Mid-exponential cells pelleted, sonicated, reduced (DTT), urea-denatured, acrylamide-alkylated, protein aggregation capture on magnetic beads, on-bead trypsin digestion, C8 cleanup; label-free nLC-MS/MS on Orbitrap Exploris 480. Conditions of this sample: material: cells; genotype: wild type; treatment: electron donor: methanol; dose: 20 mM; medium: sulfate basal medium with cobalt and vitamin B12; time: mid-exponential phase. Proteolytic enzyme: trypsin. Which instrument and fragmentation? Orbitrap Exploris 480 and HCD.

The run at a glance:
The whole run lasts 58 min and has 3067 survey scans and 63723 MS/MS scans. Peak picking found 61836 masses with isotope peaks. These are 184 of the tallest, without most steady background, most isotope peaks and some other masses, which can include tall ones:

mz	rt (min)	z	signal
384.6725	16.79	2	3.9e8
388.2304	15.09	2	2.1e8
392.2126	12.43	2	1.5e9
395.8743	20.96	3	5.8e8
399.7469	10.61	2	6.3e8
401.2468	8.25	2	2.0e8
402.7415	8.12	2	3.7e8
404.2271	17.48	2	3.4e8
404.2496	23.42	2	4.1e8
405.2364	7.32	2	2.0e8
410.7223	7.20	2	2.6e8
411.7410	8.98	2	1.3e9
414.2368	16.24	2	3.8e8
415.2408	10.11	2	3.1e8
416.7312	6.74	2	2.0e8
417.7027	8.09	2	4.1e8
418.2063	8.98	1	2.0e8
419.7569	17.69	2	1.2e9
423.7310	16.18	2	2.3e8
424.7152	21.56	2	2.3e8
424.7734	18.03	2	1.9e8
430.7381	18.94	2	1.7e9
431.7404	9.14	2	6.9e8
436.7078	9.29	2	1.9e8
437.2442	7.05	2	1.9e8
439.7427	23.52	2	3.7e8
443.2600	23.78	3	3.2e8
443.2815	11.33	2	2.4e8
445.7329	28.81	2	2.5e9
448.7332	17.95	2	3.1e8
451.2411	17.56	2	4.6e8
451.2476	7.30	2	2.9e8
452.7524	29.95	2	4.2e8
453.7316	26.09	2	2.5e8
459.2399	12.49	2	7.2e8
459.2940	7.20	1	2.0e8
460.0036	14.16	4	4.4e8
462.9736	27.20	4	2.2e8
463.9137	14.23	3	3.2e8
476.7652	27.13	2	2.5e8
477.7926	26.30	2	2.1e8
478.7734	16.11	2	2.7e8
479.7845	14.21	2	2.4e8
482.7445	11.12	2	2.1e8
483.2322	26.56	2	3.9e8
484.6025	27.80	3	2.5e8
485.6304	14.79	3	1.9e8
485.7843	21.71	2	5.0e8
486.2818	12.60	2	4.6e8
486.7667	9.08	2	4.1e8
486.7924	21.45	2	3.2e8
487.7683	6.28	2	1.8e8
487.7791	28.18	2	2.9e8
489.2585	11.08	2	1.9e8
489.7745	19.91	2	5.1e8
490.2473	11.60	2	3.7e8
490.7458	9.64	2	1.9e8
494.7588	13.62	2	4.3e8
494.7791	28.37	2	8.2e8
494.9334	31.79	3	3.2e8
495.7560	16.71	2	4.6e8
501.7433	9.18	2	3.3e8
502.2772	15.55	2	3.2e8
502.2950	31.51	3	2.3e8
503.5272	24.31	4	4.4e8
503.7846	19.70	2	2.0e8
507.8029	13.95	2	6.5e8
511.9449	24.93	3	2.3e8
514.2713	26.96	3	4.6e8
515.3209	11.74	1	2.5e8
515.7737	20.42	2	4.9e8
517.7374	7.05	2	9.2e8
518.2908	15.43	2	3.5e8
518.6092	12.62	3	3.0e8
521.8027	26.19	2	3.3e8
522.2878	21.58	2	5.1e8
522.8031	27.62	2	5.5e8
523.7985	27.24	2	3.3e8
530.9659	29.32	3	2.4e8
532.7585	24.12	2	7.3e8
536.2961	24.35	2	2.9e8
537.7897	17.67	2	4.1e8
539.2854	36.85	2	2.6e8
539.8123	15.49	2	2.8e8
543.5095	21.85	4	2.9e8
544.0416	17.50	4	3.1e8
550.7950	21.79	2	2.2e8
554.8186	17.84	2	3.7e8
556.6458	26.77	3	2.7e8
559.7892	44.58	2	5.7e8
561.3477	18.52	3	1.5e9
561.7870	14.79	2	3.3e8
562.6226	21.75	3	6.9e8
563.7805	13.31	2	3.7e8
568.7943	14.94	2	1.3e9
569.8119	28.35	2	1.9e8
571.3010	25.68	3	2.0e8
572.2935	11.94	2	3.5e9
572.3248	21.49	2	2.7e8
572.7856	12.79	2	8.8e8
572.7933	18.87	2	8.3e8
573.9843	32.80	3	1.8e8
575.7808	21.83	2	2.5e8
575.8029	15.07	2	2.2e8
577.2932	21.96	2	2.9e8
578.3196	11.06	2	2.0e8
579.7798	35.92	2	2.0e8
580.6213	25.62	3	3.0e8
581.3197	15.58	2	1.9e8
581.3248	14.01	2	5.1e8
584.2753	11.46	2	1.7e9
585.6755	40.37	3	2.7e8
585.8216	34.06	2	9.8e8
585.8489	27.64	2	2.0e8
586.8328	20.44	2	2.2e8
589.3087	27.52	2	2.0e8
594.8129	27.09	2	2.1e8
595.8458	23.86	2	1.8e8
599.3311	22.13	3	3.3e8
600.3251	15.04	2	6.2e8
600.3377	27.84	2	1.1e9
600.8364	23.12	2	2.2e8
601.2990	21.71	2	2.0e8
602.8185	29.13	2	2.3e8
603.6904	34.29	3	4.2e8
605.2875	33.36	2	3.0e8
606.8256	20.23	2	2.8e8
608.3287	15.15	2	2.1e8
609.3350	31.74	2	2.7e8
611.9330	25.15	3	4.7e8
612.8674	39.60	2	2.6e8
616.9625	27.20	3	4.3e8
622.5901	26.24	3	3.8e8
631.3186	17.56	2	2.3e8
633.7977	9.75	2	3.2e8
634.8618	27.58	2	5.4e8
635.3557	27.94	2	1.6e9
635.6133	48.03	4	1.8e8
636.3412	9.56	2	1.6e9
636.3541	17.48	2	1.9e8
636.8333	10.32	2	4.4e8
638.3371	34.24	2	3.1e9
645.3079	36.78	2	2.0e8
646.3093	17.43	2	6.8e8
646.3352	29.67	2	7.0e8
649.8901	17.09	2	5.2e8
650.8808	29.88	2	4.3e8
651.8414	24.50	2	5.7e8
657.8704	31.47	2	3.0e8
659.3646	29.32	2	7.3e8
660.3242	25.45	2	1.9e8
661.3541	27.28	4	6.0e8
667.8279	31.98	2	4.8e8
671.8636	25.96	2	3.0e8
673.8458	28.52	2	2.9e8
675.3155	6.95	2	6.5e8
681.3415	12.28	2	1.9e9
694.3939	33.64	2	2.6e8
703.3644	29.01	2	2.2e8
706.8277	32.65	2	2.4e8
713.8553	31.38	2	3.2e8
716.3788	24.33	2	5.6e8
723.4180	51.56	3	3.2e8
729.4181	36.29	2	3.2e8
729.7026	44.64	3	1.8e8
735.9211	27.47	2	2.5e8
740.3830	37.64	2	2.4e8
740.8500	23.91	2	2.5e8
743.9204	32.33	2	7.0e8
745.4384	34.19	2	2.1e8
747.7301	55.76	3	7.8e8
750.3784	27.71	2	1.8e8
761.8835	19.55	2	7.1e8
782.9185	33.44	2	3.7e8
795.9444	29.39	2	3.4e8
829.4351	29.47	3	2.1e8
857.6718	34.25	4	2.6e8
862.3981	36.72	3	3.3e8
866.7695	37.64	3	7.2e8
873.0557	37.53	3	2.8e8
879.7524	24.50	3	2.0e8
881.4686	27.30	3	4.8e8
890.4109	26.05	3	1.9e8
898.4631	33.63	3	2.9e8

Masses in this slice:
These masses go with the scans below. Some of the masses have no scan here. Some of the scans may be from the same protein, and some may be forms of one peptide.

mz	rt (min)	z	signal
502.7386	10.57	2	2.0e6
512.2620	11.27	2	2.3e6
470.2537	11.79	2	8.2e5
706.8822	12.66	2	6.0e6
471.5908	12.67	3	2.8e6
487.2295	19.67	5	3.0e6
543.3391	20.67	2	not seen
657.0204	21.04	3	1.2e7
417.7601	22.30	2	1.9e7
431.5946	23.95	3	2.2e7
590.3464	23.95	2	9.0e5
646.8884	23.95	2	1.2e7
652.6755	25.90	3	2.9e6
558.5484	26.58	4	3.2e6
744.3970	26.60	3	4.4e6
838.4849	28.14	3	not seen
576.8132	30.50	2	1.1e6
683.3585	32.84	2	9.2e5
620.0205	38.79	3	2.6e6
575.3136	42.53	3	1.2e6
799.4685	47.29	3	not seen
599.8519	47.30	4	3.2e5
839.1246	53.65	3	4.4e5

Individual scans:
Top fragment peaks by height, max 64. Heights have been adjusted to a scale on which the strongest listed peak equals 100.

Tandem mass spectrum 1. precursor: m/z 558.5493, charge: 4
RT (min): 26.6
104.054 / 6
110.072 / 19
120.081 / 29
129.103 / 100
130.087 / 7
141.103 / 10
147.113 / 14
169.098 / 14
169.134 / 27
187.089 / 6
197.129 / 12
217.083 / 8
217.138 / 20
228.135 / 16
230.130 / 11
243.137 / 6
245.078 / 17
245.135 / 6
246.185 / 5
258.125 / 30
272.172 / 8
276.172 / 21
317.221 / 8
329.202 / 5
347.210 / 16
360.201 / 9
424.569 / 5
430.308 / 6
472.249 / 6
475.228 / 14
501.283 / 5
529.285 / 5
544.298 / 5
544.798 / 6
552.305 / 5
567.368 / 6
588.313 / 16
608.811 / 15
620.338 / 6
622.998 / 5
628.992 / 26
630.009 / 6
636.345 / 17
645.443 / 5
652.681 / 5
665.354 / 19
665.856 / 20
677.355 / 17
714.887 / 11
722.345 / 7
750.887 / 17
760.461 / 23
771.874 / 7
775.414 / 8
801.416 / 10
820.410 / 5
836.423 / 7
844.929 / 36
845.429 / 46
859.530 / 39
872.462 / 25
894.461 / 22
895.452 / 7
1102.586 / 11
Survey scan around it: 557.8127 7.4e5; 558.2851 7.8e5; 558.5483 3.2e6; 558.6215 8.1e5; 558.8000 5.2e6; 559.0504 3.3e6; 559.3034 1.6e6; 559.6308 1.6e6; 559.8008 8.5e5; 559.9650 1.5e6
Annotation:
- y1 +K, 147.113
- y2 +V, 246.185
- y3 +A, 317.221
- y4 +L, 430.308
- y5 +H, 567.368
- y10, 1102.586
- y11(2+) +H, 620.338
- y13(2+) +GG, 677.355
- y14(2+) +F, 750.887
- y15(2+) +T, 801.416
- y16(2+) +S, 844.929
- y17(2+) +V, 894.461
- y18(3+) +P, 628.992
- y19(3+) +A, 652.681
- b2 +FK, 276.172
- b3 +A, 347.210
- b5(2+) +PV, 272.172
- y1-18, 129.103
- y1-17, 130.087
- y16-17(2+), 836.423
- b3-18, 329.202
- immonium H, 110.072
- immonium F, 120.081
- y16(2+) 13C, 845.429
Suggested sequence: FKAPVSTFGGHGYDSLHLAVK
ID confidence: 0.99
Protein: ABC transporter substrate-binding protein (C3Y92_04310, A0A4P6HI77, Solidesulfovibrio carbinolicus)

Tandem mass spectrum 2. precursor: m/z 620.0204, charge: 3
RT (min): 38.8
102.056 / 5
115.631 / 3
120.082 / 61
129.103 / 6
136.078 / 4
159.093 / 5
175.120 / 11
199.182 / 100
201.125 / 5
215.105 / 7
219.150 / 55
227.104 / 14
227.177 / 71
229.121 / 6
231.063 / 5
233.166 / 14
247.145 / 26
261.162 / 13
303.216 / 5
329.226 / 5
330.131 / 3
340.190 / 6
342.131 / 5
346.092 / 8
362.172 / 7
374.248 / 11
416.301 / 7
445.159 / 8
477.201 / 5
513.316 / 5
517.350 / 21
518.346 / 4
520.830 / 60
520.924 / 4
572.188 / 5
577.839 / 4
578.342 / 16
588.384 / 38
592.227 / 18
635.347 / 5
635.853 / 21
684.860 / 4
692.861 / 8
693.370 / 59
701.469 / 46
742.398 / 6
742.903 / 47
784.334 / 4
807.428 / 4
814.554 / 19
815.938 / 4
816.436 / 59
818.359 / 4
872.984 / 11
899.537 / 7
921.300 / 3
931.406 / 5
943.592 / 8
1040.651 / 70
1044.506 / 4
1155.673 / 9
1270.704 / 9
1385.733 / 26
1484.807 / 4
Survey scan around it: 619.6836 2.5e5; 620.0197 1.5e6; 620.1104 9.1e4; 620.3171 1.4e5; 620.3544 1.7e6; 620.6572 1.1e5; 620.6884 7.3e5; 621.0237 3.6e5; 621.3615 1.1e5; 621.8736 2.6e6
Annotation:
- y1 +R, 175.120
- y2 +K, 303.216
- y3 +L, 416.301
- y4 +T, 517.350
- y5 +A, 588.384
- y6 +L, 701.469
- y7 +I, 814.554
- y8 +E, 943.592
- y9 +P, 1040.651
- y9(2+), 520.830
- y10 +D, 1155.673
- y10(2+), 578.342
- y11 +D, 1270.704
- y11(2+), 635.853
- y12 +D, 1385.733
- y12(2+), 693.370
- y13 +V, 1484.807
- y13(2+), 742.903
- y14(2+) +F, 816.436
- y15(2+) +L, 872.984
- b2 +IL, 227.177
- b3 +F, 374.248
- b9, 1044.506
- y12-17(2+), 684.860
- y14-18(2+), 807.428
- a2, 199.182
- internal VD, 215.105
- internal FV-28, 219.150
- internal PE, 227.104
- internal DD, 231.063
- internal LF-28, 233.166
- internal FV, 247.145
- internal LF, 261.162
- internal VDD, 330.131
- internal PEI, 340.190
- internal DPE, 342.131
- internal DDD, 346.092
- internal FVD, 362.172
- internal VDDD, 445.159
- internal FVDD, 477.201
- immonium E, 102.056
- immonium F, 120.082
Suggested sequence: ILFVDDDPEILATLKR
ID confidence: 0.99
Protein: Histidine kinase (C3Y92_18390, A0A4P6HUE2, Solidesulfovibrio carbinolicus)

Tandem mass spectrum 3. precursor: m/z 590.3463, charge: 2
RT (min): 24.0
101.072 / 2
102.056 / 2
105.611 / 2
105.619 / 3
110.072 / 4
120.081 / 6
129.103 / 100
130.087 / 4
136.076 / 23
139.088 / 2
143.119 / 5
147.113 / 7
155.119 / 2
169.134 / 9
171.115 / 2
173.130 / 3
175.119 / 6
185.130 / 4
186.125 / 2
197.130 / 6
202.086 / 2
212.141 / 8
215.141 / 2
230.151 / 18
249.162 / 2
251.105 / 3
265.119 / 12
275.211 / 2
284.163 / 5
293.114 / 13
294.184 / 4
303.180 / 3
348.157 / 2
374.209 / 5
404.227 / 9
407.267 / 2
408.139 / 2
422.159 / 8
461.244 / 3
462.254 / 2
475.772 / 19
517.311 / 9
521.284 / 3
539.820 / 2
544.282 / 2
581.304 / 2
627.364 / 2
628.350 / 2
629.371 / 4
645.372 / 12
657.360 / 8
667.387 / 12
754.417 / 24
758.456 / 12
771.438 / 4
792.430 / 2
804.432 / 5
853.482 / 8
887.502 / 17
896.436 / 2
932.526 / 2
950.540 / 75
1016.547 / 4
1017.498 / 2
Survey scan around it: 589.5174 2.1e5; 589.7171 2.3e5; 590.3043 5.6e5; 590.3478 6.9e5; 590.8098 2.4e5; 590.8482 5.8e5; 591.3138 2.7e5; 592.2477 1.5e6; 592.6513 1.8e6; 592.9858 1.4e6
Annotation:
- y1 +K, 147.113
- y2 +F, 294.184
- y3 +I, 407.267
- y5 +PY, 667.387
- y6 +S, 754.417
- y7 +V, 853.482
- y8 +P, 950.540
- y8(2+), 475.772
- y9(2+) +K, 539.820
- b2 +TK, 230.151
- y1-18, 129.103
- y1-17, 130.087
- y8-18, 932.526
- b2-18, 212.141
- b9-17, 1016.547
- internal PV-28, 169.134
- internal PV, 197.130
- internal PVS, 284.163
- internal SPY, 348.157
- internal PYI, 374.209
- internal SPYI, 461.244
- internal PVSPY, 544.282
- internal PVSPYI, 657.360
- immonium F, 120.081
- immonium Y, 136.076
Suggested sequence: TKPVSPYIFK
ID confidence: 0.99
Protein: ABC transporter substrate-binding protein (C3Y92_04310, A0A4P6HI77, Solidesulfovibrio carbinolicus)

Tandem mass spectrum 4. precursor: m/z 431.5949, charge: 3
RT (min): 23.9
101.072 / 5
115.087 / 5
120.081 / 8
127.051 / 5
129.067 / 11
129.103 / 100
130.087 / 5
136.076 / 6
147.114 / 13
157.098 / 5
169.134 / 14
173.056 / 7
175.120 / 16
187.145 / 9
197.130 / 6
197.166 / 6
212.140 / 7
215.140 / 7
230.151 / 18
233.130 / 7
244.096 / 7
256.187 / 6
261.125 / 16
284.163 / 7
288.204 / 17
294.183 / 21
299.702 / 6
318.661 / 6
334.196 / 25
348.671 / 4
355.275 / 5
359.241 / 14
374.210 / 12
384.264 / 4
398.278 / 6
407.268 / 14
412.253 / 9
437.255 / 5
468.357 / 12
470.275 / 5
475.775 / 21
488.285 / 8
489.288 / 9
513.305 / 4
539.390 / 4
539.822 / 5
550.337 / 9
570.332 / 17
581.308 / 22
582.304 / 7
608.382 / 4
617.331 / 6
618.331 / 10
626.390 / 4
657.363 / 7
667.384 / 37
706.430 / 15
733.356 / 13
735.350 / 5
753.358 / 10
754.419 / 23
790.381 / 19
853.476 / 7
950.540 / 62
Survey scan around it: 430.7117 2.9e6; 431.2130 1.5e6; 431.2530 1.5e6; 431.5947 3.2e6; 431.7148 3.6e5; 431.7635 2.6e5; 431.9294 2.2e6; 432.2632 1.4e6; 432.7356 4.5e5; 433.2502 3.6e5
Relative to scan 3, the neutral mass is about 113.08 Da heavier. The two peak together, so the shorter may have broken off the longer in the ion source. The peaks in common include scan 3's y1, y2, y3, y5, y6, y8, y8(2+) and y9(2+).
Annotation:
- y1 +K, 147.114
- y2 +F, 294.183
- y3 +I, 407.268
- y4 +Y, 570.332
- y5 +P, 667.384
- y5(2+), 334.196
- y6 +S, 754.419
- y8 +PV, 950.540
- y8(2+), 475.775
- y9(2+) +K, 539.822
- b2 +IT, 215.140
- b6, 626.390
- y1-18, 129.103
- y1-17, 130.087
- b2-18, 197.130
- b6-18, 608.382
- a2, 187.145
- internal PVS, 284.163
- internal PYI, 374.210
- internal PVSPYI, 657.363
- immonium F, 120.081
- immonium Y, 136.076
Suggested sequence: ITKPVSPYIFK
ID confidence: 0.99
Protein: ABC transporter substrate-binding protein (C3Y92_04310, A0A4P6HI77, Solidesulfovibrio carbinolicus)

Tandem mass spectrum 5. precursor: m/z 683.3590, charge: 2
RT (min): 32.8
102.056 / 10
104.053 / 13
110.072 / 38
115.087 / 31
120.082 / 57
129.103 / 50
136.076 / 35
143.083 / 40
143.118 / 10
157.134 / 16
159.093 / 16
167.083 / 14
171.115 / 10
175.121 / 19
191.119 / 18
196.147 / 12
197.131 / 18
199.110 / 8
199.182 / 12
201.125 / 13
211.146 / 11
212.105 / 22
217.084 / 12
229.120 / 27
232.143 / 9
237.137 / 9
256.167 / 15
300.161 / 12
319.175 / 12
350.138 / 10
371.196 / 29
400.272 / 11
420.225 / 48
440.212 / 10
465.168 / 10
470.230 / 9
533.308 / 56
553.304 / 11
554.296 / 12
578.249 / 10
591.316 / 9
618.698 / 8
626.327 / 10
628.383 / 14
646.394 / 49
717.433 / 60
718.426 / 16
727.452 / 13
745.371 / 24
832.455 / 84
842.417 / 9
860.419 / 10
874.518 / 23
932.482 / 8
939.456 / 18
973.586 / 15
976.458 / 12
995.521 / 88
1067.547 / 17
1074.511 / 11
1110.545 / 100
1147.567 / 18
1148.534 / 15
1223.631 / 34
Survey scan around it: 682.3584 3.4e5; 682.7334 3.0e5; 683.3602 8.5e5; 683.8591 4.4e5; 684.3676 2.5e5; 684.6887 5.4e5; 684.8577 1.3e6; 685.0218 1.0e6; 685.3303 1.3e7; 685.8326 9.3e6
Annotation:
- y1 +R, 175.121
- y2 +G, 232.143
- y3 +S, 319.175
- y4 +T, 420.225
- y5 +L, 533.308
- y6 +L, 646.394
- y7 +A, 717.433
- y8 +D, 832.455
- y9 +Y, 995.521
- y10 +D, 1110.545
- y11 +L, 1223.631
- b2 +AA, 143.083
- b3 +L, 256.167
- b4 +D, 371.196
- y6-18, 628.383
- a2, 115.087
- internal LD-28, 201.125
- internal LD, 229.120
- internal YDA, 350.138
- internal DYDA, 465.168
- immonium Y, 136.076
Suggested sequence: AALDYDALLTSGR
ID confidence: 0.99
Protein: Histidine kinase (C3Y92_18390, A0A4P6HUE2, Solidesulfovibrio carbinolicus)

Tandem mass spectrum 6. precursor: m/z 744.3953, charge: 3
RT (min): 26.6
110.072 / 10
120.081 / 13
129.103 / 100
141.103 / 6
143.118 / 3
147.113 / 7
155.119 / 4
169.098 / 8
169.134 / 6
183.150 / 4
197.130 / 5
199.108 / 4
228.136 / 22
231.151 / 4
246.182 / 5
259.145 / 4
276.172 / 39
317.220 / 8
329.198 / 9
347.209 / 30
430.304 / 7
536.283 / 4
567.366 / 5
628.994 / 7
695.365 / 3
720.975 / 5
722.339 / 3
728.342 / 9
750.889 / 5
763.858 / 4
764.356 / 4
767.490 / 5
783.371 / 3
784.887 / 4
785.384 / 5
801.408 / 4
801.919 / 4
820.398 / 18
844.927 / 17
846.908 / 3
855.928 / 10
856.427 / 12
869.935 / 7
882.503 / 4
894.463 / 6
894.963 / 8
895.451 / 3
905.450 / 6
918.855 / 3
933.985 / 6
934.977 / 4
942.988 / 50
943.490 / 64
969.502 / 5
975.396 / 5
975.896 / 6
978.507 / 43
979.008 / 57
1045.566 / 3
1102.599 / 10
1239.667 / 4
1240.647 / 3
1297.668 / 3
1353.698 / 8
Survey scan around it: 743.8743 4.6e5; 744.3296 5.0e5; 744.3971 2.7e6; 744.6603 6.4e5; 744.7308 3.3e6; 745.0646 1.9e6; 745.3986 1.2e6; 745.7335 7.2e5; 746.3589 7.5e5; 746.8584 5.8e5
Same neutral mass as scan 1, in a different charge state and at about the same time. The peaks in common include that scan's y4, y5, y10, y14(2+), y15(2+), y16(2+), y17(2+) and y18(3+).
Annotation:
- y1 +K, 147.113
- y2 +V, 246.182
- y3 +A, 317.220
- y4 +L, 430.304
- y5 +H, 567.366
- y8 +DSL, 882.503
- y9 +Y, 1045.566
- y10 +G, 1102.599
- y11 +H, 1239.667
- y13 +GG, 1353.698
- y14(2+) +F, 750.889
- y15(2+) +T, 801.408
- y16(2+) +S, 844.927
- y17(2+) +V, 894.463
- y18(2+) +P, 942.988
- y18(3+), 628.994
- y19(2+) +A, 978.507
- b2 +FK, 276.172
- b3 +A, 347.209
- y1-18, 129.103
- y18-18(2+), 933.985
- y19-18(2+), 969.502
- b2-17, 259.145
- b3-18, 329.198
- internal AP-28, 141.103
- internal AP, 169.098
- internal PV-28, 169.134
- internal PV, 197.130
- immonium H, 110.072
- immonium F, 120.081
- y17(2+) 13C, 894.963
- y18(2+) 13C, 943.490
- y19(2+) 13C, 979.008
Suggested sequence: FKAPVSTFGGHGYDSLHLAVK
ID confidence: 0.99
Protein: ABC transporter substrate-binding protein (C3Y92_04310, A0A4P6HI77, Solidesulfovibrio carbinolicus)

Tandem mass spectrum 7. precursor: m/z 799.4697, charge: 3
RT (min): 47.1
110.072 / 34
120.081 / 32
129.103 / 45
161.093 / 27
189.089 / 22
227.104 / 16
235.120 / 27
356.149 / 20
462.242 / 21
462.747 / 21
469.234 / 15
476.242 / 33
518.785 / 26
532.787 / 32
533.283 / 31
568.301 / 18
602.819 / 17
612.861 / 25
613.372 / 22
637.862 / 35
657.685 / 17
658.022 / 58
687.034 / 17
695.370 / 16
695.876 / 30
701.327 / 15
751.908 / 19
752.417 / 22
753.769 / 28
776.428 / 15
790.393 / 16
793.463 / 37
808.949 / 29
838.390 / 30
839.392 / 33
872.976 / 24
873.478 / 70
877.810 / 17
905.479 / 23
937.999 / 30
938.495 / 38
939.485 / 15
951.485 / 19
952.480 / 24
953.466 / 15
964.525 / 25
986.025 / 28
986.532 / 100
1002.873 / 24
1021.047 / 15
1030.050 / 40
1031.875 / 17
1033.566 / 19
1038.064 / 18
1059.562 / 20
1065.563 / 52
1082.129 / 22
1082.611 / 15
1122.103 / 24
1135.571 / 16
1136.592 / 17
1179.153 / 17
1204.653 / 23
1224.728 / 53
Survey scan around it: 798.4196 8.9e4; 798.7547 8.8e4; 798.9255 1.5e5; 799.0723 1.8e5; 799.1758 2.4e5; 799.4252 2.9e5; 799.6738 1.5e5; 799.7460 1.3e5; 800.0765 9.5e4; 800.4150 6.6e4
Annotation:
- y11, 1224.728
- y11(2+), 612.861
- y22(3+), 753.769
- b2 +HP, 235.120
- b6, 533.283
- b11, 1059.562
- prec-18(3+), 793.463
- immonium H, 110.072
Suggested sequence: HPGLAGDLLANIPKLDEVAAIIR
ID confidence: 0.60
Lower-ranked matches: another sequence or form (0.40)
Protein: Histidine kinase (C3Y92_18390, A0A4P6HUE2, Solidesulfovibrio carbinolicus), if the peptide is right

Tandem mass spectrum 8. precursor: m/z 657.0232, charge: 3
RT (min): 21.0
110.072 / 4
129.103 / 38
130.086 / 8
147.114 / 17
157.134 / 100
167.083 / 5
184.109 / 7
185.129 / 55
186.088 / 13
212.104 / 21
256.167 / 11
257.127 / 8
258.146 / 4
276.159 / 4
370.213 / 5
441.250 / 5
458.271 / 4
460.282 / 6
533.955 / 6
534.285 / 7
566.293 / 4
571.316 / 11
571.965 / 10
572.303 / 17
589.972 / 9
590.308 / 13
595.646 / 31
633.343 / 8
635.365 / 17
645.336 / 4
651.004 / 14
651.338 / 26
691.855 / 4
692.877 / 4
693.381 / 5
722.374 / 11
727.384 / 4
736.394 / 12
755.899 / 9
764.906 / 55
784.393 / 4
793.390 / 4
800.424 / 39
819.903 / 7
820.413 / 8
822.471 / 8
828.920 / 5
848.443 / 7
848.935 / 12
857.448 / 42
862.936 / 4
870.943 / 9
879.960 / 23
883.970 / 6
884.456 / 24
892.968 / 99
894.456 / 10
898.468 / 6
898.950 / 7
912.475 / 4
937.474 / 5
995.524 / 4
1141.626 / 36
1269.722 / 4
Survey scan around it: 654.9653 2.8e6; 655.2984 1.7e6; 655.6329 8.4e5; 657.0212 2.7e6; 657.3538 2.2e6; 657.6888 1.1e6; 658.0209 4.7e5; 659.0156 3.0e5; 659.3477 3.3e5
Annotation:
- y1 +K, 147.114
- y2 +E, 276.159
- y4 +AL, 460.282
- y8(2+), 458.271
- y10 +PE, 1141.626
- y10(2+), 571.316
- y11 +K, 1269.722
- y11(2+), 635.365
- y12(2+) +D, 692.877
- y13(2+) +S, 736.394
- y14(2+) +G, 764.906
- y15(2+) +A, 800.424
- y16(2+) +N, 857.448
- y16(3+), 571.965
- y17(2+) +A, 892.968
- y17(3+), 595.646
- y18(3+) +I, 633.343
- b2 +AI, 185.129
- b3 +A, 256.167
- b4 +N, 370.213
- b5 +A, 441.250
- y1-18, 129.103
- y1-17, 130.086
- y2-18, 258.146
- y13-18(2+), 727.384
- y14-18(2+), 755.899
- y16-18(2+), 848.443
- y16-17(2+), 848.935
- y17-17(2+), 884.456
- a2, 157.134
- prec-17(3+), 651.338
- internal AN, 186.088
- internal ANA, 257.127
- y16(3+) 13C, 572.303
- y12(2+) 13C, 693.381
Suggested sequence: AIANAGSDKPEAIRDALEK
ID confidence: 0.99
Protein: ABC transporter substrate-binding protein (C3Y92_04310, A0A4P6HI77, Solidesulfovibrio carbinolicus)

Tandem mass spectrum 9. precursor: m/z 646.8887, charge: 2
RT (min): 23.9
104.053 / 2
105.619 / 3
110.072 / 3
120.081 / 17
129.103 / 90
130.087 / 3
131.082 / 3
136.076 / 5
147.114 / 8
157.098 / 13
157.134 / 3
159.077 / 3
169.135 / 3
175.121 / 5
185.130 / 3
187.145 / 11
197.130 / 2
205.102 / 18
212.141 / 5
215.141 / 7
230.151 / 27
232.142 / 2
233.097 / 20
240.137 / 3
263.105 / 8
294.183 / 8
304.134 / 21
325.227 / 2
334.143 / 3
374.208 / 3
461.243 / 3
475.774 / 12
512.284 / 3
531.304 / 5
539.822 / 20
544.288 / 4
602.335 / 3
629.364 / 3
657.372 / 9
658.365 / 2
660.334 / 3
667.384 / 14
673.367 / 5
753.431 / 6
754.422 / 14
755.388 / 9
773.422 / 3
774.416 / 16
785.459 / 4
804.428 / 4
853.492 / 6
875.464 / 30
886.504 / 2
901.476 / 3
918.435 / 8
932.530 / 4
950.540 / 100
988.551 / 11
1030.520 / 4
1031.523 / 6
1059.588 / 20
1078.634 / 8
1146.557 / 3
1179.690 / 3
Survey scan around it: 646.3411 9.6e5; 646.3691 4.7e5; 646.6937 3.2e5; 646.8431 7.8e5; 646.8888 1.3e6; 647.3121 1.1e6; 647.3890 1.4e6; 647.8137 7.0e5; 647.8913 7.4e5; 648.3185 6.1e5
The same neutral mass as scan 4, at another charge and at about the same time. The peaks in common include that scan's b2, y1, y2, y5, y6, y8, y8(2+) and y9(2+).
Annotation:
- y1 +K, 147.114
- y2 +F, 294.183
- y5 +PYI, 667.384
- y6 +S, 754.422
- y7 +V, 853.492
- y8 +P, 950.540
- y8(2+), 475.774
- y9 +K, 1078.634
- y9(2+), 539.822
- y10 +T, 1179.690
- b2 +IT, 215.141
- b8, 886.504
- y1-18, 129.103
- y1-17, 130.087
- y8-18, 932.530
- y9-17(2+), 531.304
- b2-18, 197.130
- b3-18, 325.227
- a2, 187.145
- internal PYI, 374.208
- internal SPYI, 461.243
- immonium F, 120.081
- immonium Y, 136.076
Suggested sequence: ITKPVSPYIFK
ID confidence: 0.99
Protein: ABC transporter substrate-binding protein (C3Y92_04310, A0A4P6HI77, Solidesulfovibrio carbinolicus)
Probable co-eluting peptide: TMALTTANEALR (2+, m/z 646.34): y1 175.121, b2 233.097, b3 304.134, y6 673.367, y7 774.416, y8 875.464, y9 988.551, y10 1059.588

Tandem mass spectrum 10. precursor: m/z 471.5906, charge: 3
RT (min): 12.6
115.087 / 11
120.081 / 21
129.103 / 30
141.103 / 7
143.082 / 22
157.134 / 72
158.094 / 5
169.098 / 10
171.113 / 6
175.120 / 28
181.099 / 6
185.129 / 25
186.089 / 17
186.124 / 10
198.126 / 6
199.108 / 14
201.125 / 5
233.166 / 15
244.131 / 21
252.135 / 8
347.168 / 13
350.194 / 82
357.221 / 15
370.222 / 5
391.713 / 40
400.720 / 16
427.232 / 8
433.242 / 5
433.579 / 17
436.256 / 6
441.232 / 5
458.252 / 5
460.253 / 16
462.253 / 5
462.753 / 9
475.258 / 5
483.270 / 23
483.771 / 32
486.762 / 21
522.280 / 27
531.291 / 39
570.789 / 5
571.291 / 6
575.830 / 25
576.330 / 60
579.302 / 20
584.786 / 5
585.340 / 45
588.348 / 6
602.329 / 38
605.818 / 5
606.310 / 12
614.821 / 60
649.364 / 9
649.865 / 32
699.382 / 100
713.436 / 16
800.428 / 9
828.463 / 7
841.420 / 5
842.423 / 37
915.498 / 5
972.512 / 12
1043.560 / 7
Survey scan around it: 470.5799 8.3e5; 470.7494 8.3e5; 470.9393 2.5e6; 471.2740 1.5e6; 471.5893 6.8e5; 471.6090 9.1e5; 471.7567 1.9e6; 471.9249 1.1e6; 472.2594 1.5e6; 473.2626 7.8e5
Compared with scan 8, this peptide measures about 556.30 Da lighter. Shared peaks include scan 8's b2. Shifted by that mass, divided by the ion's charge: that scan's y10 to 585.340 (y5 here), y11 to 713.436 (y6 here), y11(2+) to 357.221 (y6(2+) here), y13(2+) to 458.252 (y8(2+) here), y14(2+) to 486.762 (y9(2+) here).
Annotation:
- y1 +R, 175.120
- y5, 585.340
- y6 +K, 713.436
- y6(2+), 357.221
- y7 +D, 828.463
- y8 +S, 915.498
- y8(2+), 458.252
- y9 +G, 972.512
- y9(2+), 486.762
- y10 +A, 1043.560
- y10(2+), 522.280
- y11(2+) +N, 579.302
- y12(2+) +A, 614.821
- b2 +AI, 185.129
- y1-17, 158.094
- y11-17(2+), 570.789
- y12-18(2+), 605.818
- y12-17(2+), 606.310
- a2, 157.134
- y11-17(2+) 13C, 571.291
Suggested sequence: AIANAGSDKPEAIR
ID confidence: 0.99
Protein: ABC transporter substrate-binding protein (C3Y92_04310, A0A4P6HI77, Solidesulfovibrio carbinolicus)
Probable co-eluting peptide: AATPAAIGDR (2+, m/z 471.76): b2 143.082, b3 244.131, y3 347.168, y4 460.253, y5 531.291, y6 602.329, y7 699.382, y8 800.428

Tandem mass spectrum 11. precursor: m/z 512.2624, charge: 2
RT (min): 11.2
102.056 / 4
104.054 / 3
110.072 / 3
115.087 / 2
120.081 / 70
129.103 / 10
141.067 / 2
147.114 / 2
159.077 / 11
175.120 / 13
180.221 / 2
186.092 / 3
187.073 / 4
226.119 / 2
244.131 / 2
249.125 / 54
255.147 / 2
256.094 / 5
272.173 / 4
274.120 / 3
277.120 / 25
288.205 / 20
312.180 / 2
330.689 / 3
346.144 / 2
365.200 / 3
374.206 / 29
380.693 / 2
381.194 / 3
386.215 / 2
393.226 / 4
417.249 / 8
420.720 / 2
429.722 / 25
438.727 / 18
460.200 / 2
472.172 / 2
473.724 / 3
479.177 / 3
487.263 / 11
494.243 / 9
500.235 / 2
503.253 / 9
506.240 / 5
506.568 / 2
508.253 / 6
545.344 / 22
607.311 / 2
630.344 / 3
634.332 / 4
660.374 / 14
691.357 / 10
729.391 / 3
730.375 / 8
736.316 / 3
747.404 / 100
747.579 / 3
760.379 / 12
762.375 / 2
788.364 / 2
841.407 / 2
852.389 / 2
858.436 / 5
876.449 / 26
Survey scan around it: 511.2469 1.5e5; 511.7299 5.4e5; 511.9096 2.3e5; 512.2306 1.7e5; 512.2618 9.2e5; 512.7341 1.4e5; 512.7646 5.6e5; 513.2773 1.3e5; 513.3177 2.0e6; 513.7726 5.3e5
Annotation:
- y1 +R, 175.120
- y2 +L, 288.205
- y3 +E, 417.249
- y4 +K, 545.344
- y5 +D, 660.374
- y5(2+), 330.689
- y6 +S, 747.404
- y6(2+), 374.206
- y7 +E, 876.449
- y7(2+), 438.727
- b2 +FE, 277.120
- b4 +SD, 479.177
- b6 +KE, 736.316
- y6-18, 729.391
- y6-17, 730.375
- y6-18(2+), 365.200
- y7-18, 858.436
- y7-18(2+), 429.722
- b3-18, 346.144
- a2, 249.125
- prec-18(2+), 503.253
- internal DK, 244.131
- immonium E, 102.056
- immonium F, 120.081
Suggested sequence: FESDKELR
ID confidence: 0.99
Protein: Nif11 domain-containing protein (C3Y92_17840, A0A4P6HP05, Solidesulfovibrio carbinolicus)

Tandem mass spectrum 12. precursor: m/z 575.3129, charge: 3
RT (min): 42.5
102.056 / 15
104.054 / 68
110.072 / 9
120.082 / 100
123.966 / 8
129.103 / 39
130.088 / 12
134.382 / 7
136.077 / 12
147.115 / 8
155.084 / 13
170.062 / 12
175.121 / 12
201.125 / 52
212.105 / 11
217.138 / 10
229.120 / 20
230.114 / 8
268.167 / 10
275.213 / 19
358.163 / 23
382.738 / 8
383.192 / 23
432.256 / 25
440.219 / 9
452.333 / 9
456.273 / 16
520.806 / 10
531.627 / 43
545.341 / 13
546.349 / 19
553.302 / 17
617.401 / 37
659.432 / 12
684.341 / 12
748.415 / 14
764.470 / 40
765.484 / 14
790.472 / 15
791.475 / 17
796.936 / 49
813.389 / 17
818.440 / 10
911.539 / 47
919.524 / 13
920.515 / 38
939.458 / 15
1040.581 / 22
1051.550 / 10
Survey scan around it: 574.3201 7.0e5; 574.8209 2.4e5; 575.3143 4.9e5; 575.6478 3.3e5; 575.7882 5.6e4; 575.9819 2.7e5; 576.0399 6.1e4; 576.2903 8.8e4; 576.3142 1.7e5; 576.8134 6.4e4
Annotation:
- y1 +K, 147.115
- y2 +K, 275.213
- y5 +TQL, 617.401
- y6 +F, 764.470
- y6(2+), 382.738
- y7 +F, 911.539
- y7(2+), 456.273
- y8 +E, 1040.581
- y13(2+), 748.415
- y14(2+) +P, 796.936
- y14(3+), 531.627
- b7, 684.341
- b8 +E, 813.389
- y1-18, 129.103
- y1-17, 130.088
- internal PG, 155.084
- internal LD-28, 201.125
- internal TQ-18, 212.105
- internal LD, 229.120
- internal TQ, 230.114
- internal PGL, 268.167
- internal PGLD, 383.192
- internal PGLDG, 440.219
- internal PGLDGL, 553.302
- immonium E, 102.056
- immonium M, 104.054
- immonium F, 120.082
Suggested sequence: MPGLDGLEFFTQLKK
ID confidence: 0.99
Protein: Histidine kinase (C3Y92_18390, A0A4P6HUE2, Solidesulfovibrio carbinolicus)

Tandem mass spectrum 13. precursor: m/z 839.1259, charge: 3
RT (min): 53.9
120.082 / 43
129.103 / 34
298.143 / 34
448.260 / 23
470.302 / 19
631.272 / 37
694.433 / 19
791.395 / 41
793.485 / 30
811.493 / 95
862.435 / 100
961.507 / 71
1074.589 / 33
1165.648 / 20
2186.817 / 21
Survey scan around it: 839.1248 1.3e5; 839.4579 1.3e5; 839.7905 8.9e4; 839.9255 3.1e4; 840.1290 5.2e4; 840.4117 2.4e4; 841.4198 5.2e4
Annotation:
- y4, 448.260
- y7 +DEV, 791.395
- y8 +A, 862.435
- y9 +V, 961.507
- y10 +L, 1074.589
- b4, 470.302
- b7 +ELV, 811.493
- b11, 1165.648
- y1-18, 129.103
- b7-18, 793.485
- internal PAE, 298.143
- internal PAEGFE, 631.272
- immonium F, 120.082
Suggested sequence: EVLKELVPAEGFELVADEVFGPK
ID confidence: 0.90
Protein: ABC transporter substrate-binding protein (C3Y92_04310, A0A4P6HI77, Solidesulfovibrio carbinolicus)

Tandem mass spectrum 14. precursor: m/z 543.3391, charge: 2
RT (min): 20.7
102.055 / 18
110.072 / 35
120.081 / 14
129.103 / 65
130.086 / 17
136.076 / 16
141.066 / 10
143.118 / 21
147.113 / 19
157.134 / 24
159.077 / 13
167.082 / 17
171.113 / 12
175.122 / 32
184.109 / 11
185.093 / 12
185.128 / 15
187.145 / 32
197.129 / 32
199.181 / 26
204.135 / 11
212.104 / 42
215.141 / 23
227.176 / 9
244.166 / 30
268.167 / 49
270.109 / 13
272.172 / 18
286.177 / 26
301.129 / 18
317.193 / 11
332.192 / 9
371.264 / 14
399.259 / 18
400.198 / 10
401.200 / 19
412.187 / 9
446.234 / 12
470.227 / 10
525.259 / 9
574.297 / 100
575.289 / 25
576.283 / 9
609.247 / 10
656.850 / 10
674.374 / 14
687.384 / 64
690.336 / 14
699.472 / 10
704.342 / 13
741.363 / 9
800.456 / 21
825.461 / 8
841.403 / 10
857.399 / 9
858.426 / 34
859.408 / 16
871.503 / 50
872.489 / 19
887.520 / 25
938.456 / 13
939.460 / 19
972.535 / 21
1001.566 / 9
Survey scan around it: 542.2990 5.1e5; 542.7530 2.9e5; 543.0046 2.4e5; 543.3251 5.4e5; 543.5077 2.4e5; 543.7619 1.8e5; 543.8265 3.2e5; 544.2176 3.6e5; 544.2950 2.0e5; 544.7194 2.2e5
Annotation: none
Suggested sequence: no reliable match

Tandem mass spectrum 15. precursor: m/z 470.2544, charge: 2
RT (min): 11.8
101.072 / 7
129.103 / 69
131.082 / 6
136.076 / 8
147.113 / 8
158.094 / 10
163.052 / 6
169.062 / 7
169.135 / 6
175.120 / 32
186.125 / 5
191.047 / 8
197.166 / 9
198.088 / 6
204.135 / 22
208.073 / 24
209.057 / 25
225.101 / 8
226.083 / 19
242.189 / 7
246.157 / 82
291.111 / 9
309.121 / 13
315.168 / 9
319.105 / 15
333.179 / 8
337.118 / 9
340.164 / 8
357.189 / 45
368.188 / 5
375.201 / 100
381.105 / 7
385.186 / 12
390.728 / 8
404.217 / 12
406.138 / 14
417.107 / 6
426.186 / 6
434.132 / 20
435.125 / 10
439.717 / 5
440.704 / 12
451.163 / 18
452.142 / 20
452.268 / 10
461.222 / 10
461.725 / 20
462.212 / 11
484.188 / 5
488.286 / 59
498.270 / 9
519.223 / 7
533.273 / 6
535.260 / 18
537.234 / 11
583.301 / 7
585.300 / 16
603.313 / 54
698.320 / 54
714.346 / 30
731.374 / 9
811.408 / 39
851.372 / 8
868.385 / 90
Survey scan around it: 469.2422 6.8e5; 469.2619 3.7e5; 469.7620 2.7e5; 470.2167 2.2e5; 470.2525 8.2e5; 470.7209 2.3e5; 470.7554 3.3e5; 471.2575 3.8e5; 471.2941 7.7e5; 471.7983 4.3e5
Annotation:
- y1 +K, 147.113
- y2 +G, 204.135
- y3 +E, 333.179
- y4 +A, 404.217
- y5 +M, 535.260
- y6 +Y, 698.320
- y7 +L, 811.408
- b2 +KL, 242.189
- y1-18, 129.103
- y2-18, 186.125
- y3-18, 315.168
- immonium Y, 136.076
Suggested sequence: KLYMAEGK
ID confidence: 0.99
Protein: Nif11 domain-containing protein (C3Y92_17840, A0A4P6HP05, Solidesulfovibrio carbinolicus)

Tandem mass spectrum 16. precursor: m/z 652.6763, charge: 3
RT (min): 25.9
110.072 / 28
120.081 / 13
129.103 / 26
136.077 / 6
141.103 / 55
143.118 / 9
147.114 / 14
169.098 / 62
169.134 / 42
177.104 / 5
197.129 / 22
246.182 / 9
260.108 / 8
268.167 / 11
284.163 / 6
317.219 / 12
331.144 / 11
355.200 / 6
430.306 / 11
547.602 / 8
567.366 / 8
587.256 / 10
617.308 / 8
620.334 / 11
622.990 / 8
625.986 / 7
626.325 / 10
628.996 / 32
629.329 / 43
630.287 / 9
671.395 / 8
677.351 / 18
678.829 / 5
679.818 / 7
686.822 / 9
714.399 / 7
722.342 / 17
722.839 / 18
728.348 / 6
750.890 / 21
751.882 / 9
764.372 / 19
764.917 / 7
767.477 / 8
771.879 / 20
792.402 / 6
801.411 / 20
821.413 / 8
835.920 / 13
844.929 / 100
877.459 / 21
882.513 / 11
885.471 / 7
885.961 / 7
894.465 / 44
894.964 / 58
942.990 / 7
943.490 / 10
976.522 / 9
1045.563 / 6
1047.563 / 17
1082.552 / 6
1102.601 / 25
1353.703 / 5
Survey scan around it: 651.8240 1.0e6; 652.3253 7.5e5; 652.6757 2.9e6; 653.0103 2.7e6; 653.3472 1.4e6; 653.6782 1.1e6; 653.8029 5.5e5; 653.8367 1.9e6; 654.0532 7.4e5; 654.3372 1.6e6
Relative to scan 6, this peptide measures about 275.16 Da lighter. The peaks in common include that scan's y10, y13, y14(2+), y15(2+), y16(2+), y17(2+), y18(2+) and y18(3+).
Annotation:
- y1 +K, 147.114
- y2 +V, 246.182
- y3 +A, 317.219
- y4 +L, 430.306
- y5 +H, 567.366
- y7 +SL, 767.477
- y8 +D, 882.513
- y9 +Y, 1045.563
- y10 +G, 1102.601
- y11(2+) +H, 620.334
- y13 +GG, 1353.703
- y13(2+), 677.351
- y14(2+) +F, 750.890
- y15(2+) +T, 801.411
- y16(2+) +S, 844.929
- y17(2+) +V, 894.465
- y18(2+) +P, 942.990
- y18(3+), 628.996
- b2 +AP, 169.098
- b3 +V, 268.167
- b4 +S, 355.200
- y1-18, 129.103
- y15-18(2+), 792.402
- y16-18(2+), 835.920
- a2, 141.103
- internal PV-28, 169.134
- internal PV, 197.129
- internal PVS, 284.163
- immonium H, 110.072
- immonium F, 120.081
- immonium Y, 136.077
- y18(3+) 13C, 629.329
- y17(2+) 13C, 894.964
- y18(2+) 13C, 943.490
Suggested sequence: APVSTFGGHGYDSLHLAVK
ID confidence: 0.99
Protein: ABC transporter substrate-binding protein (C3Y92_04310, A0A4P6HI77, Solidesulfovibrio carbinolicus)

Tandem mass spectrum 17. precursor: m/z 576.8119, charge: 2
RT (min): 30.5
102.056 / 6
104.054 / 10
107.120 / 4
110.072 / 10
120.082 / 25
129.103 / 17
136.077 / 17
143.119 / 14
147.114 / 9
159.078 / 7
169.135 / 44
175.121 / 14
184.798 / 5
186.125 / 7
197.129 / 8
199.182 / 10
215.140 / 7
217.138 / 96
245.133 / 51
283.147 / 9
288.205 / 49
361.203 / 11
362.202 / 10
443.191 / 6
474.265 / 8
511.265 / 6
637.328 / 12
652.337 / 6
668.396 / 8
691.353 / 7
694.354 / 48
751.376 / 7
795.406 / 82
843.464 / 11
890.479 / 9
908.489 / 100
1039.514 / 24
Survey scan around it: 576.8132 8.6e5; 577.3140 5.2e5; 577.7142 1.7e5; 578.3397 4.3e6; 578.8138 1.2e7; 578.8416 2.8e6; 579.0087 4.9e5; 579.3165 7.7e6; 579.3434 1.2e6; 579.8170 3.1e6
Annotation:
- y1 +R, 175.121
- y2 +L, 288.205
- y4 +AD, 474.265
- y5 +Y, 637.328
- y6 +G, 694.354
- y7 +T, 795.406
- y8 +L, 908.489
- y9 +M, 1039.514
- b2 +IM, 245.133
- y8-18, 890.479
- y9-18(2+), 511.265
- a2, 217.138
- internal TG, 159.078
- internal LT-18, 197.129
- internal LT, 215.140
- immonium M, 104.054
- immonium Y, 136.077
Suggested sequence: IMLTGYADLR
ID confidence: 0.99
Protein: Histidine kinase (C3Y92_18390, A0A4P6HUE2, Solidesulfovibrio carbinolicus)

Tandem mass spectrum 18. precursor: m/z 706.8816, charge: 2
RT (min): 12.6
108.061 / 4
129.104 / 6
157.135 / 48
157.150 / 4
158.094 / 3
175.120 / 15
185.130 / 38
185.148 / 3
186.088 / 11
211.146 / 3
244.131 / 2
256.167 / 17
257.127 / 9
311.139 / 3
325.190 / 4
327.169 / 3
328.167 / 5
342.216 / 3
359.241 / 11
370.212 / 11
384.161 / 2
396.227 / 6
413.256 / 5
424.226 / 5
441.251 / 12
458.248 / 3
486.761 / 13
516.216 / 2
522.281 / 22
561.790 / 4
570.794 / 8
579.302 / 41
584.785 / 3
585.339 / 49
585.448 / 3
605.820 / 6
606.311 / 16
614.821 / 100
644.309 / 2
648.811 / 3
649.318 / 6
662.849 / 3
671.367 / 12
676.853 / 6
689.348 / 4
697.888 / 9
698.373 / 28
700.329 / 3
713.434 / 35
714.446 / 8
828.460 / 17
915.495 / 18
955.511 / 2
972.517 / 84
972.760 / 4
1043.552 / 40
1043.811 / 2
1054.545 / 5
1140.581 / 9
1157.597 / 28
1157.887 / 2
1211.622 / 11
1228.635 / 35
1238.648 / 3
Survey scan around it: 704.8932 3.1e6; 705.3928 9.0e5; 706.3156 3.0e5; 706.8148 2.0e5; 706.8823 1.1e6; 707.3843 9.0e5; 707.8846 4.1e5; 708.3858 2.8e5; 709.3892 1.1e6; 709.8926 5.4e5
The same neutral mass as scan 10, at another charge and at about the same time. Recurring here: scan 10's y8, y8(2+), y9, y9(2+), y10, y10(2+), y11(2+) and y12(2+).
Annotation:
- y1 +R, 175.120
- y3 +AI, 359.241
- y5 +PE, 585.339
- y6 +K, 713.434
- y7 +D, 828.460
- y8 +S, 915.495
- y8(2+), 458.248
- y9 +G, 972.517
- y9(2+), 486.761
- y10 +A, 1043.552
- y10(2+), 522.281
- y11 +N, 1157.597
- y11(2+), 579.302
- y12 +A, 1228.635
- y12(2+), 614.821
- y13(2+) +I, 671.367
- b2 +AI, 185.130
- b3 +A, 256.167
- b4 +N, 370.212
- b5 +A, 441.251
- b8 +GSD, 700.329
- b13, 1238.648
- y1-17, 158.094
- y3-17, 342.216
- y11-17, 1140.581
- y11-17(2+), 570.794
- y12-18(2+), 605.820
- y12-17(2+), 606.311
- y13-17(2+), 662.849
- b5-17, 424.226
- a2, 157.135
- a5, 413.256
- prec-17(2+), 698.373
- internal AN, 186.088
- internal DK, 244.131
- internal ANA, 257.127
Suggested sequence: AIANAGSDKPEAIR
ID confidence: 0.99
Protein: ABC transporter substrate-binding protein (C3Y92_04310, A0A4P6HI77, Solidesulfovibrio carbinolicus)

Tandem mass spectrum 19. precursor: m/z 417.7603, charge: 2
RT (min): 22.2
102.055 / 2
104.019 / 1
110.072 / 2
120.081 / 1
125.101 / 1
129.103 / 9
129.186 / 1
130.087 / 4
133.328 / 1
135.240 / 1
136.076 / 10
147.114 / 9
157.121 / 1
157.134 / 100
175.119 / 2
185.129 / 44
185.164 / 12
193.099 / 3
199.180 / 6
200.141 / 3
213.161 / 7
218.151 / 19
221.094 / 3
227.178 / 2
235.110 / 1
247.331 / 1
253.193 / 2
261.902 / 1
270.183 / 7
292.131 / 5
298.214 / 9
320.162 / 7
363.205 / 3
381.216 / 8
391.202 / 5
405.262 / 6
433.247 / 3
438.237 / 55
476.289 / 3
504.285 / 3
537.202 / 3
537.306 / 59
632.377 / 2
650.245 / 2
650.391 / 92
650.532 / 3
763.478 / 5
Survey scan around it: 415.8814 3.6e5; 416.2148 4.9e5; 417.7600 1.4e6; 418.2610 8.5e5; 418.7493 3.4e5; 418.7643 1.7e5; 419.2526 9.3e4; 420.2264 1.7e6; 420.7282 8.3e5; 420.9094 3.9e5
Annotation:
- y1 +K, 147.114
- y2 +A, 218.151
- y3 +Y, 381.216
- y4 +G, 438.237
- y5 +V, 537.306
- y6 +L, 650.391
- y7 +L, 763.478
- b2 +AL, 185.129
- b3 +L, 298.214
- y1-18, 129.103
- y1-17, 130.087
- y2-18, 200.141
- y3-18, 363.205
- a2, 157.134
- internal LV-28, 185.164
- internal GY-28, 193.099
- internal LL-28, 199.180
- internal LV, 213.161
- internal GY, 221.094
- internal LL, 227.178
- internal YA, 235.110
- internal LVG, 270.183
- internal GYA, 292.131
- internal VGY, 320.162
- internal VGYA, 391.202
- internal LVGY, 433.247
- immonium Y, 136.076
Suggested sequence: ALLVGYAK
ID confidence: 0.99
Protein: ABC transporter substrate-binding protein (C3Y92_04310, A0A4P6HI77, Solidesulfovibrio carbinolicus)

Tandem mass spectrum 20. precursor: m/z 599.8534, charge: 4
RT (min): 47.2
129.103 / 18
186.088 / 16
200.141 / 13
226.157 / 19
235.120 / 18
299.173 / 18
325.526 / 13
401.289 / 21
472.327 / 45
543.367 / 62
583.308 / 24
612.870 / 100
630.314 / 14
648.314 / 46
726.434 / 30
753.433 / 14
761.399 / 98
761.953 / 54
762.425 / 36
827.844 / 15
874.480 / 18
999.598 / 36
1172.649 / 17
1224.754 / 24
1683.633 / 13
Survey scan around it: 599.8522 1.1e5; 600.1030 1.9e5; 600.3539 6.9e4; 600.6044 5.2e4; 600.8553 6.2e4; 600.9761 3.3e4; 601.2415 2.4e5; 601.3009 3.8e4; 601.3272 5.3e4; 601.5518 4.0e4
Annotation:
- y3 +IIR, 401.289
- y4 +A, 472.327
- y5 +A, 543.367
- y9, 999.598
- y11 +PK, 1224.754
- y11(2+), 612.870
- y13(2+) +NI, 726.434
- y14(2+) +A, 761.953
- b2 +HP, 235.120
- b7, 648.314
- b8 +L, 761.399
- b9 +L, 874.480
- b12 +ANI, 1172.649
- y14-17(2+), 753.433
- b7-18, 630.314
- internal AN, 186.088
- internal PK, 226.157
- internal LAN, 299.173
- internal PKLDE, 583.308
Suggested sequence: HPGLAGDLLANIPKLDEVAAIIR
ID confidence: 0.90
Protein: Histidine kinase (C3Y92_18390, A0A4P6HUE2, Solidesulfovibrio carbinolicus)

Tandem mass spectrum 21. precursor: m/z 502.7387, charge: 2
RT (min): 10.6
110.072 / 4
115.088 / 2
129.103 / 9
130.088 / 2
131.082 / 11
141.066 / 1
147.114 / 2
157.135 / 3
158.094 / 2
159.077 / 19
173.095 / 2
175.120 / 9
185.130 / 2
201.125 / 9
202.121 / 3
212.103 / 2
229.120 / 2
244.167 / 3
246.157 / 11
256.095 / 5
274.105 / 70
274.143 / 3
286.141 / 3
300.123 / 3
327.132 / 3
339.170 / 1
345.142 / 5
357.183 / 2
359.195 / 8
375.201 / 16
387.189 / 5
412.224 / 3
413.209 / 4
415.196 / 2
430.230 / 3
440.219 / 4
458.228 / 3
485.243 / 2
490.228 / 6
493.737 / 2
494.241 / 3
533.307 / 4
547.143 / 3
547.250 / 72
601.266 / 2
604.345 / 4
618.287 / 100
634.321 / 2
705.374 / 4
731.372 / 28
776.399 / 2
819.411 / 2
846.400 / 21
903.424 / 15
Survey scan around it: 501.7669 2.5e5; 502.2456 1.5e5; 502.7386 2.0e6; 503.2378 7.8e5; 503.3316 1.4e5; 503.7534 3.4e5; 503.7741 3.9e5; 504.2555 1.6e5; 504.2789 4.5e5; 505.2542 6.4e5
Annotation:
- y1 +R, 175.120
- y2 +A, 246.157
- y3 +E, 375.201
- y4 +D, 490.228
- y5 +G, 547.250
- y6 +A, 618.287
- y7 +L, 731.372
- y8 +D, 846.400
- y9 +G, 903.424
- b2 +TG, 159.077
- b3 +D, 274.105
- b4 +L, 387.189
- b5 +A, 458.228
- y1-17, 158.094
- y6-17, 601.266
- y7-18(2+), 357.183
- b2-18, 141.066
- b3-18, 256.095
- b5-18, 440.219
- a2, 131.082
- a4, 359.195
- a5, 430.230
- prec-18(2+), 493.737
- internal LA-28, 157.135
- internal LA, 185.130
- internal DL-28, 201.125
- internal DL, 229.120
- internal GDL, 286.141
Suggested sequence: TGDLAGDEAR
ID confidence: 0.99
Protein: Histidine kinase (C3Y92_18390, A0A4P6HUE2, Solidesulfovibrio carbinolicus)

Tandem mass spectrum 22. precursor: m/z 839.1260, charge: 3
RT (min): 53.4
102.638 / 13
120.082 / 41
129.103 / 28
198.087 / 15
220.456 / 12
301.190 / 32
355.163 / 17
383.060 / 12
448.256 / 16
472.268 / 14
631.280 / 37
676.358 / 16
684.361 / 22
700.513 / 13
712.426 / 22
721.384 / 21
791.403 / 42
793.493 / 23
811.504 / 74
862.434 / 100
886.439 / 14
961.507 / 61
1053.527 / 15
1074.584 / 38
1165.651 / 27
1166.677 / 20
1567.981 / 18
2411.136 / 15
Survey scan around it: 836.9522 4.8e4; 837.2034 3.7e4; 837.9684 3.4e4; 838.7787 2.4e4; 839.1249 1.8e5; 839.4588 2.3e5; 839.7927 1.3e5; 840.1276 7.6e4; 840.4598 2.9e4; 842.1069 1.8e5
The same precursor as scan 13. The peaks in common include that scan's b7, b11, y4, y7, y8, y9 and y10.
Annotation:
- y3 +GPK, 301.190
- y4 +F, 448.256
- y6 +EV, 676.358
- y7 +D, 791.403
- y8 +A, 862.434
- y9 +V, 961.507
- y10 +L, 1074.584
- b6, 712.426
- b7 +V, 811.504
- b11, 1165.651
- b13(2+) +FE, 721.384
- y1-18, 129.103
- b7-18, 793.493
- internal PAEG, 355.163
- immonium F, 120.082
Suggested sequence: EVLKELVPAEGFELVADEVFGPK
ID confidence: 0.90
Protein: ABC transporter substrate-binding protein (C3Y92_04310, A0A4P6HI77, Solidesulfovibrio carbinolicus)

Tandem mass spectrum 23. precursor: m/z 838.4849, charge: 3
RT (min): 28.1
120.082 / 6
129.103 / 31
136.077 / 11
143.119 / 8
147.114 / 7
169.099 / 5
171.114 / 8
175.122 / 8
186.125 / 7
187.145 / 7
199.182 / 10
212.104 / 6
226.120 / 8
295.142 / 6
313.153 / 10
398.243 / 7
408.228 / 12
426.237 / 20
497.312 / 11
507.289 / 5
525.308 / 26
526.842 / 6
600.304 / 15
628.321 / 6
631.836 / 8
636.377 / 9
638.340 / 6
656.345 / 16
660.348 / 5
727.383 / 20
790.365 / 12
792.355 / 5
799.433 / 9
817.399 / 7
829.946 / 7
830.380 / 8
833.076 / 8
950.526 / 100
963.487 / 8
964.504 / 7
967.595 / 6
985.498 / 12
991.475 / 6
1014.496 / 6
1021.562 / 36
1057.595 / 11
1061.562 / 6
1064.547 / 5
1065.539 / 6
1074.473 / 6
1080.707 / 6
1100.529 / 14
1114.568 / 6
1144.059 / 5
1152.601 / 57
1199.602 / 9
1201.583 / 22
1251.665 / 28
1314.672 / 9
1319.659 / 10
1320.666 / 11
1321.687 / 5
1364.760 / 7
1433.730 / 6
Annotation:
- y1 +K, 147.114
- y10, 963.487
- y11 +T, 1064.547
- y13(2+) +PT, 631.836
- y14 +G, 1319.659
- b9, 967.595
- y1-18, 129.103
- y2-18, 186.125
- a2, 199.182
- y14 13C, 1320.666
Suggested sequence: LIKKENVAAILGPTTSGNSLAVMGK selected as M+1
ID confidence: 0.85
Lower-ranked matches: another sequence or form (0.15)
Protein: ABC transporter substrate-binding protein (C3Y92_04310, A0A4P6HI77, Solidesulfovibrio carbinolicus)

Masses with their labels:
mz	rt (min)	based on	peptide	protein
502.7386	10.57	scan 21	TGDLAGDEAR	Histidine kinase (A0A4P6HUE2)
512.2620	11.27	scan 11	FESDKELR	Nif11 domain-containing protein (A0A4P6HP05)
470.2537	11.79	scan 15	KLYMAEGK	Nif11 domain-containing protein (A0A4P6HP05)
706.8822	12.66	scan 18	AIANAGSDKPEAIR	ABC transporter substrate-binding protein (A0A4P6HI77)
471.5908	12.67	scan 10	AIANAGSDKPEAIR	ABC transporter substrate-binding protein (A0A4P6HI77)
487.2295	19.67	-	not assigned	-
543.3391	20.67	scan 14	not assigned	-
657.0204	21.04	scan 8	AIANAGSDKPEAIRDALEK	ABC transporter substrate-binding protein (A0A4P6HI77)
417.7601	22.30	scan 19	ALLVGYAK	ABC transporter substrate-binding protein (A0A4P6HI77)
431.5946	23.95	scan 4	ITKPVSPYIFK	ABC transporter substrate-binding protein (A0A4P6HI77)
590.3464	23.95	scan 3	TKPVSPYIFK	ABC transporter substrate-binding protein (A0A4P6HI77)
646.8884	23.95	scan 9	ITKPVSPYIFK	ABC transporter substrate-binding protein (A0A4P6HI77)
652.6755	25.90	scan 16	APVSTFGGHGYDSLHLAVK	ABC transporter substrate-binding protein (A0A4P6HI77)
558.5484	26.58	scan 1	FKAPVSTFGGHGYDSLHLAVK	ABC transporter substrate-binding protein (A0A4P6HI77)
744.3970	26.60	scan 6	FKAPVSTFGGHGYDSLHLAVK	ABC transporter substrate-binding protein (A0A4P6HI77)
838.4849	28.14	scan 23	LIKKENVAAILGPTTSGNSLAVMGK selected as M+1	ABC transporter substrate-binding protein (A0A4P6HI77)
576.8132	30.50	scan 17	IMLTGYADLR	Histidine kinase (A0A4P6HUE2)
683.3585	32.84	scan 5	AALDYDALLTSGR	Histidine kinase (A0A4P6HUE2)
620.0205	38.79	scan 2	ILFVDDDPEILATLKR	Histidine kinase (A0A4P6HUE2)
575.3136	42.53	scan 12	MPGLDGLEFFTQLKK	Histidine kinase (A0A4P6HUE2)
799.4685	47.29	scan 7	HPGLAGDLLANIPKLDEVAAIIR (uncertain)	Histidine kinase (A0A4P6HUE2), if the peptide is right
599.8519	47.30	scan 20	HPGLAGDLLANIPKLDEVAAIIR	Histidine kinase (A0A4P6HUE2)
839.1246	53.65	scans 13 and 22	EVLKELVPAEGFELVADEVFGPK	ABC transporter substrate-binding protein (A0A4P6HI77)

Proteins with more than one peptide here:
- Scans 1, 3, 4, 6, 8, 9, 10, 13, 16, 18, 19, 22 and 23: 9 peptides of ABC transporter substrate-binding protein (C3Y92_04310, A0A4P6HI77, Solidesulfovibrio carbinolicus). These scans cover residues 87-111, 128-138, 177-199, 286-293 and 299-338 of its 379 residues.
- Scans 2, 5, 12, 17, 20 and 21: 6 peptides of Histidine kinase (C3Y92_18390, A0A4P6HUE2, Solidesulfovibrio carbinolicus). These scans cover residues 7-22, 58-72, 80-89, 207-216, 221-243 and 265-277 of its 399 residues. Scan 7 may belong here too.
- Scans 11 and 15: 2 peptides of Nif11 domain-containing protein (C3Y92_17840, A0A4P6HP05, Solidesulfovibrio carbinolicus). These scans cover residues 13-20 and 22-29 of its 81 residues.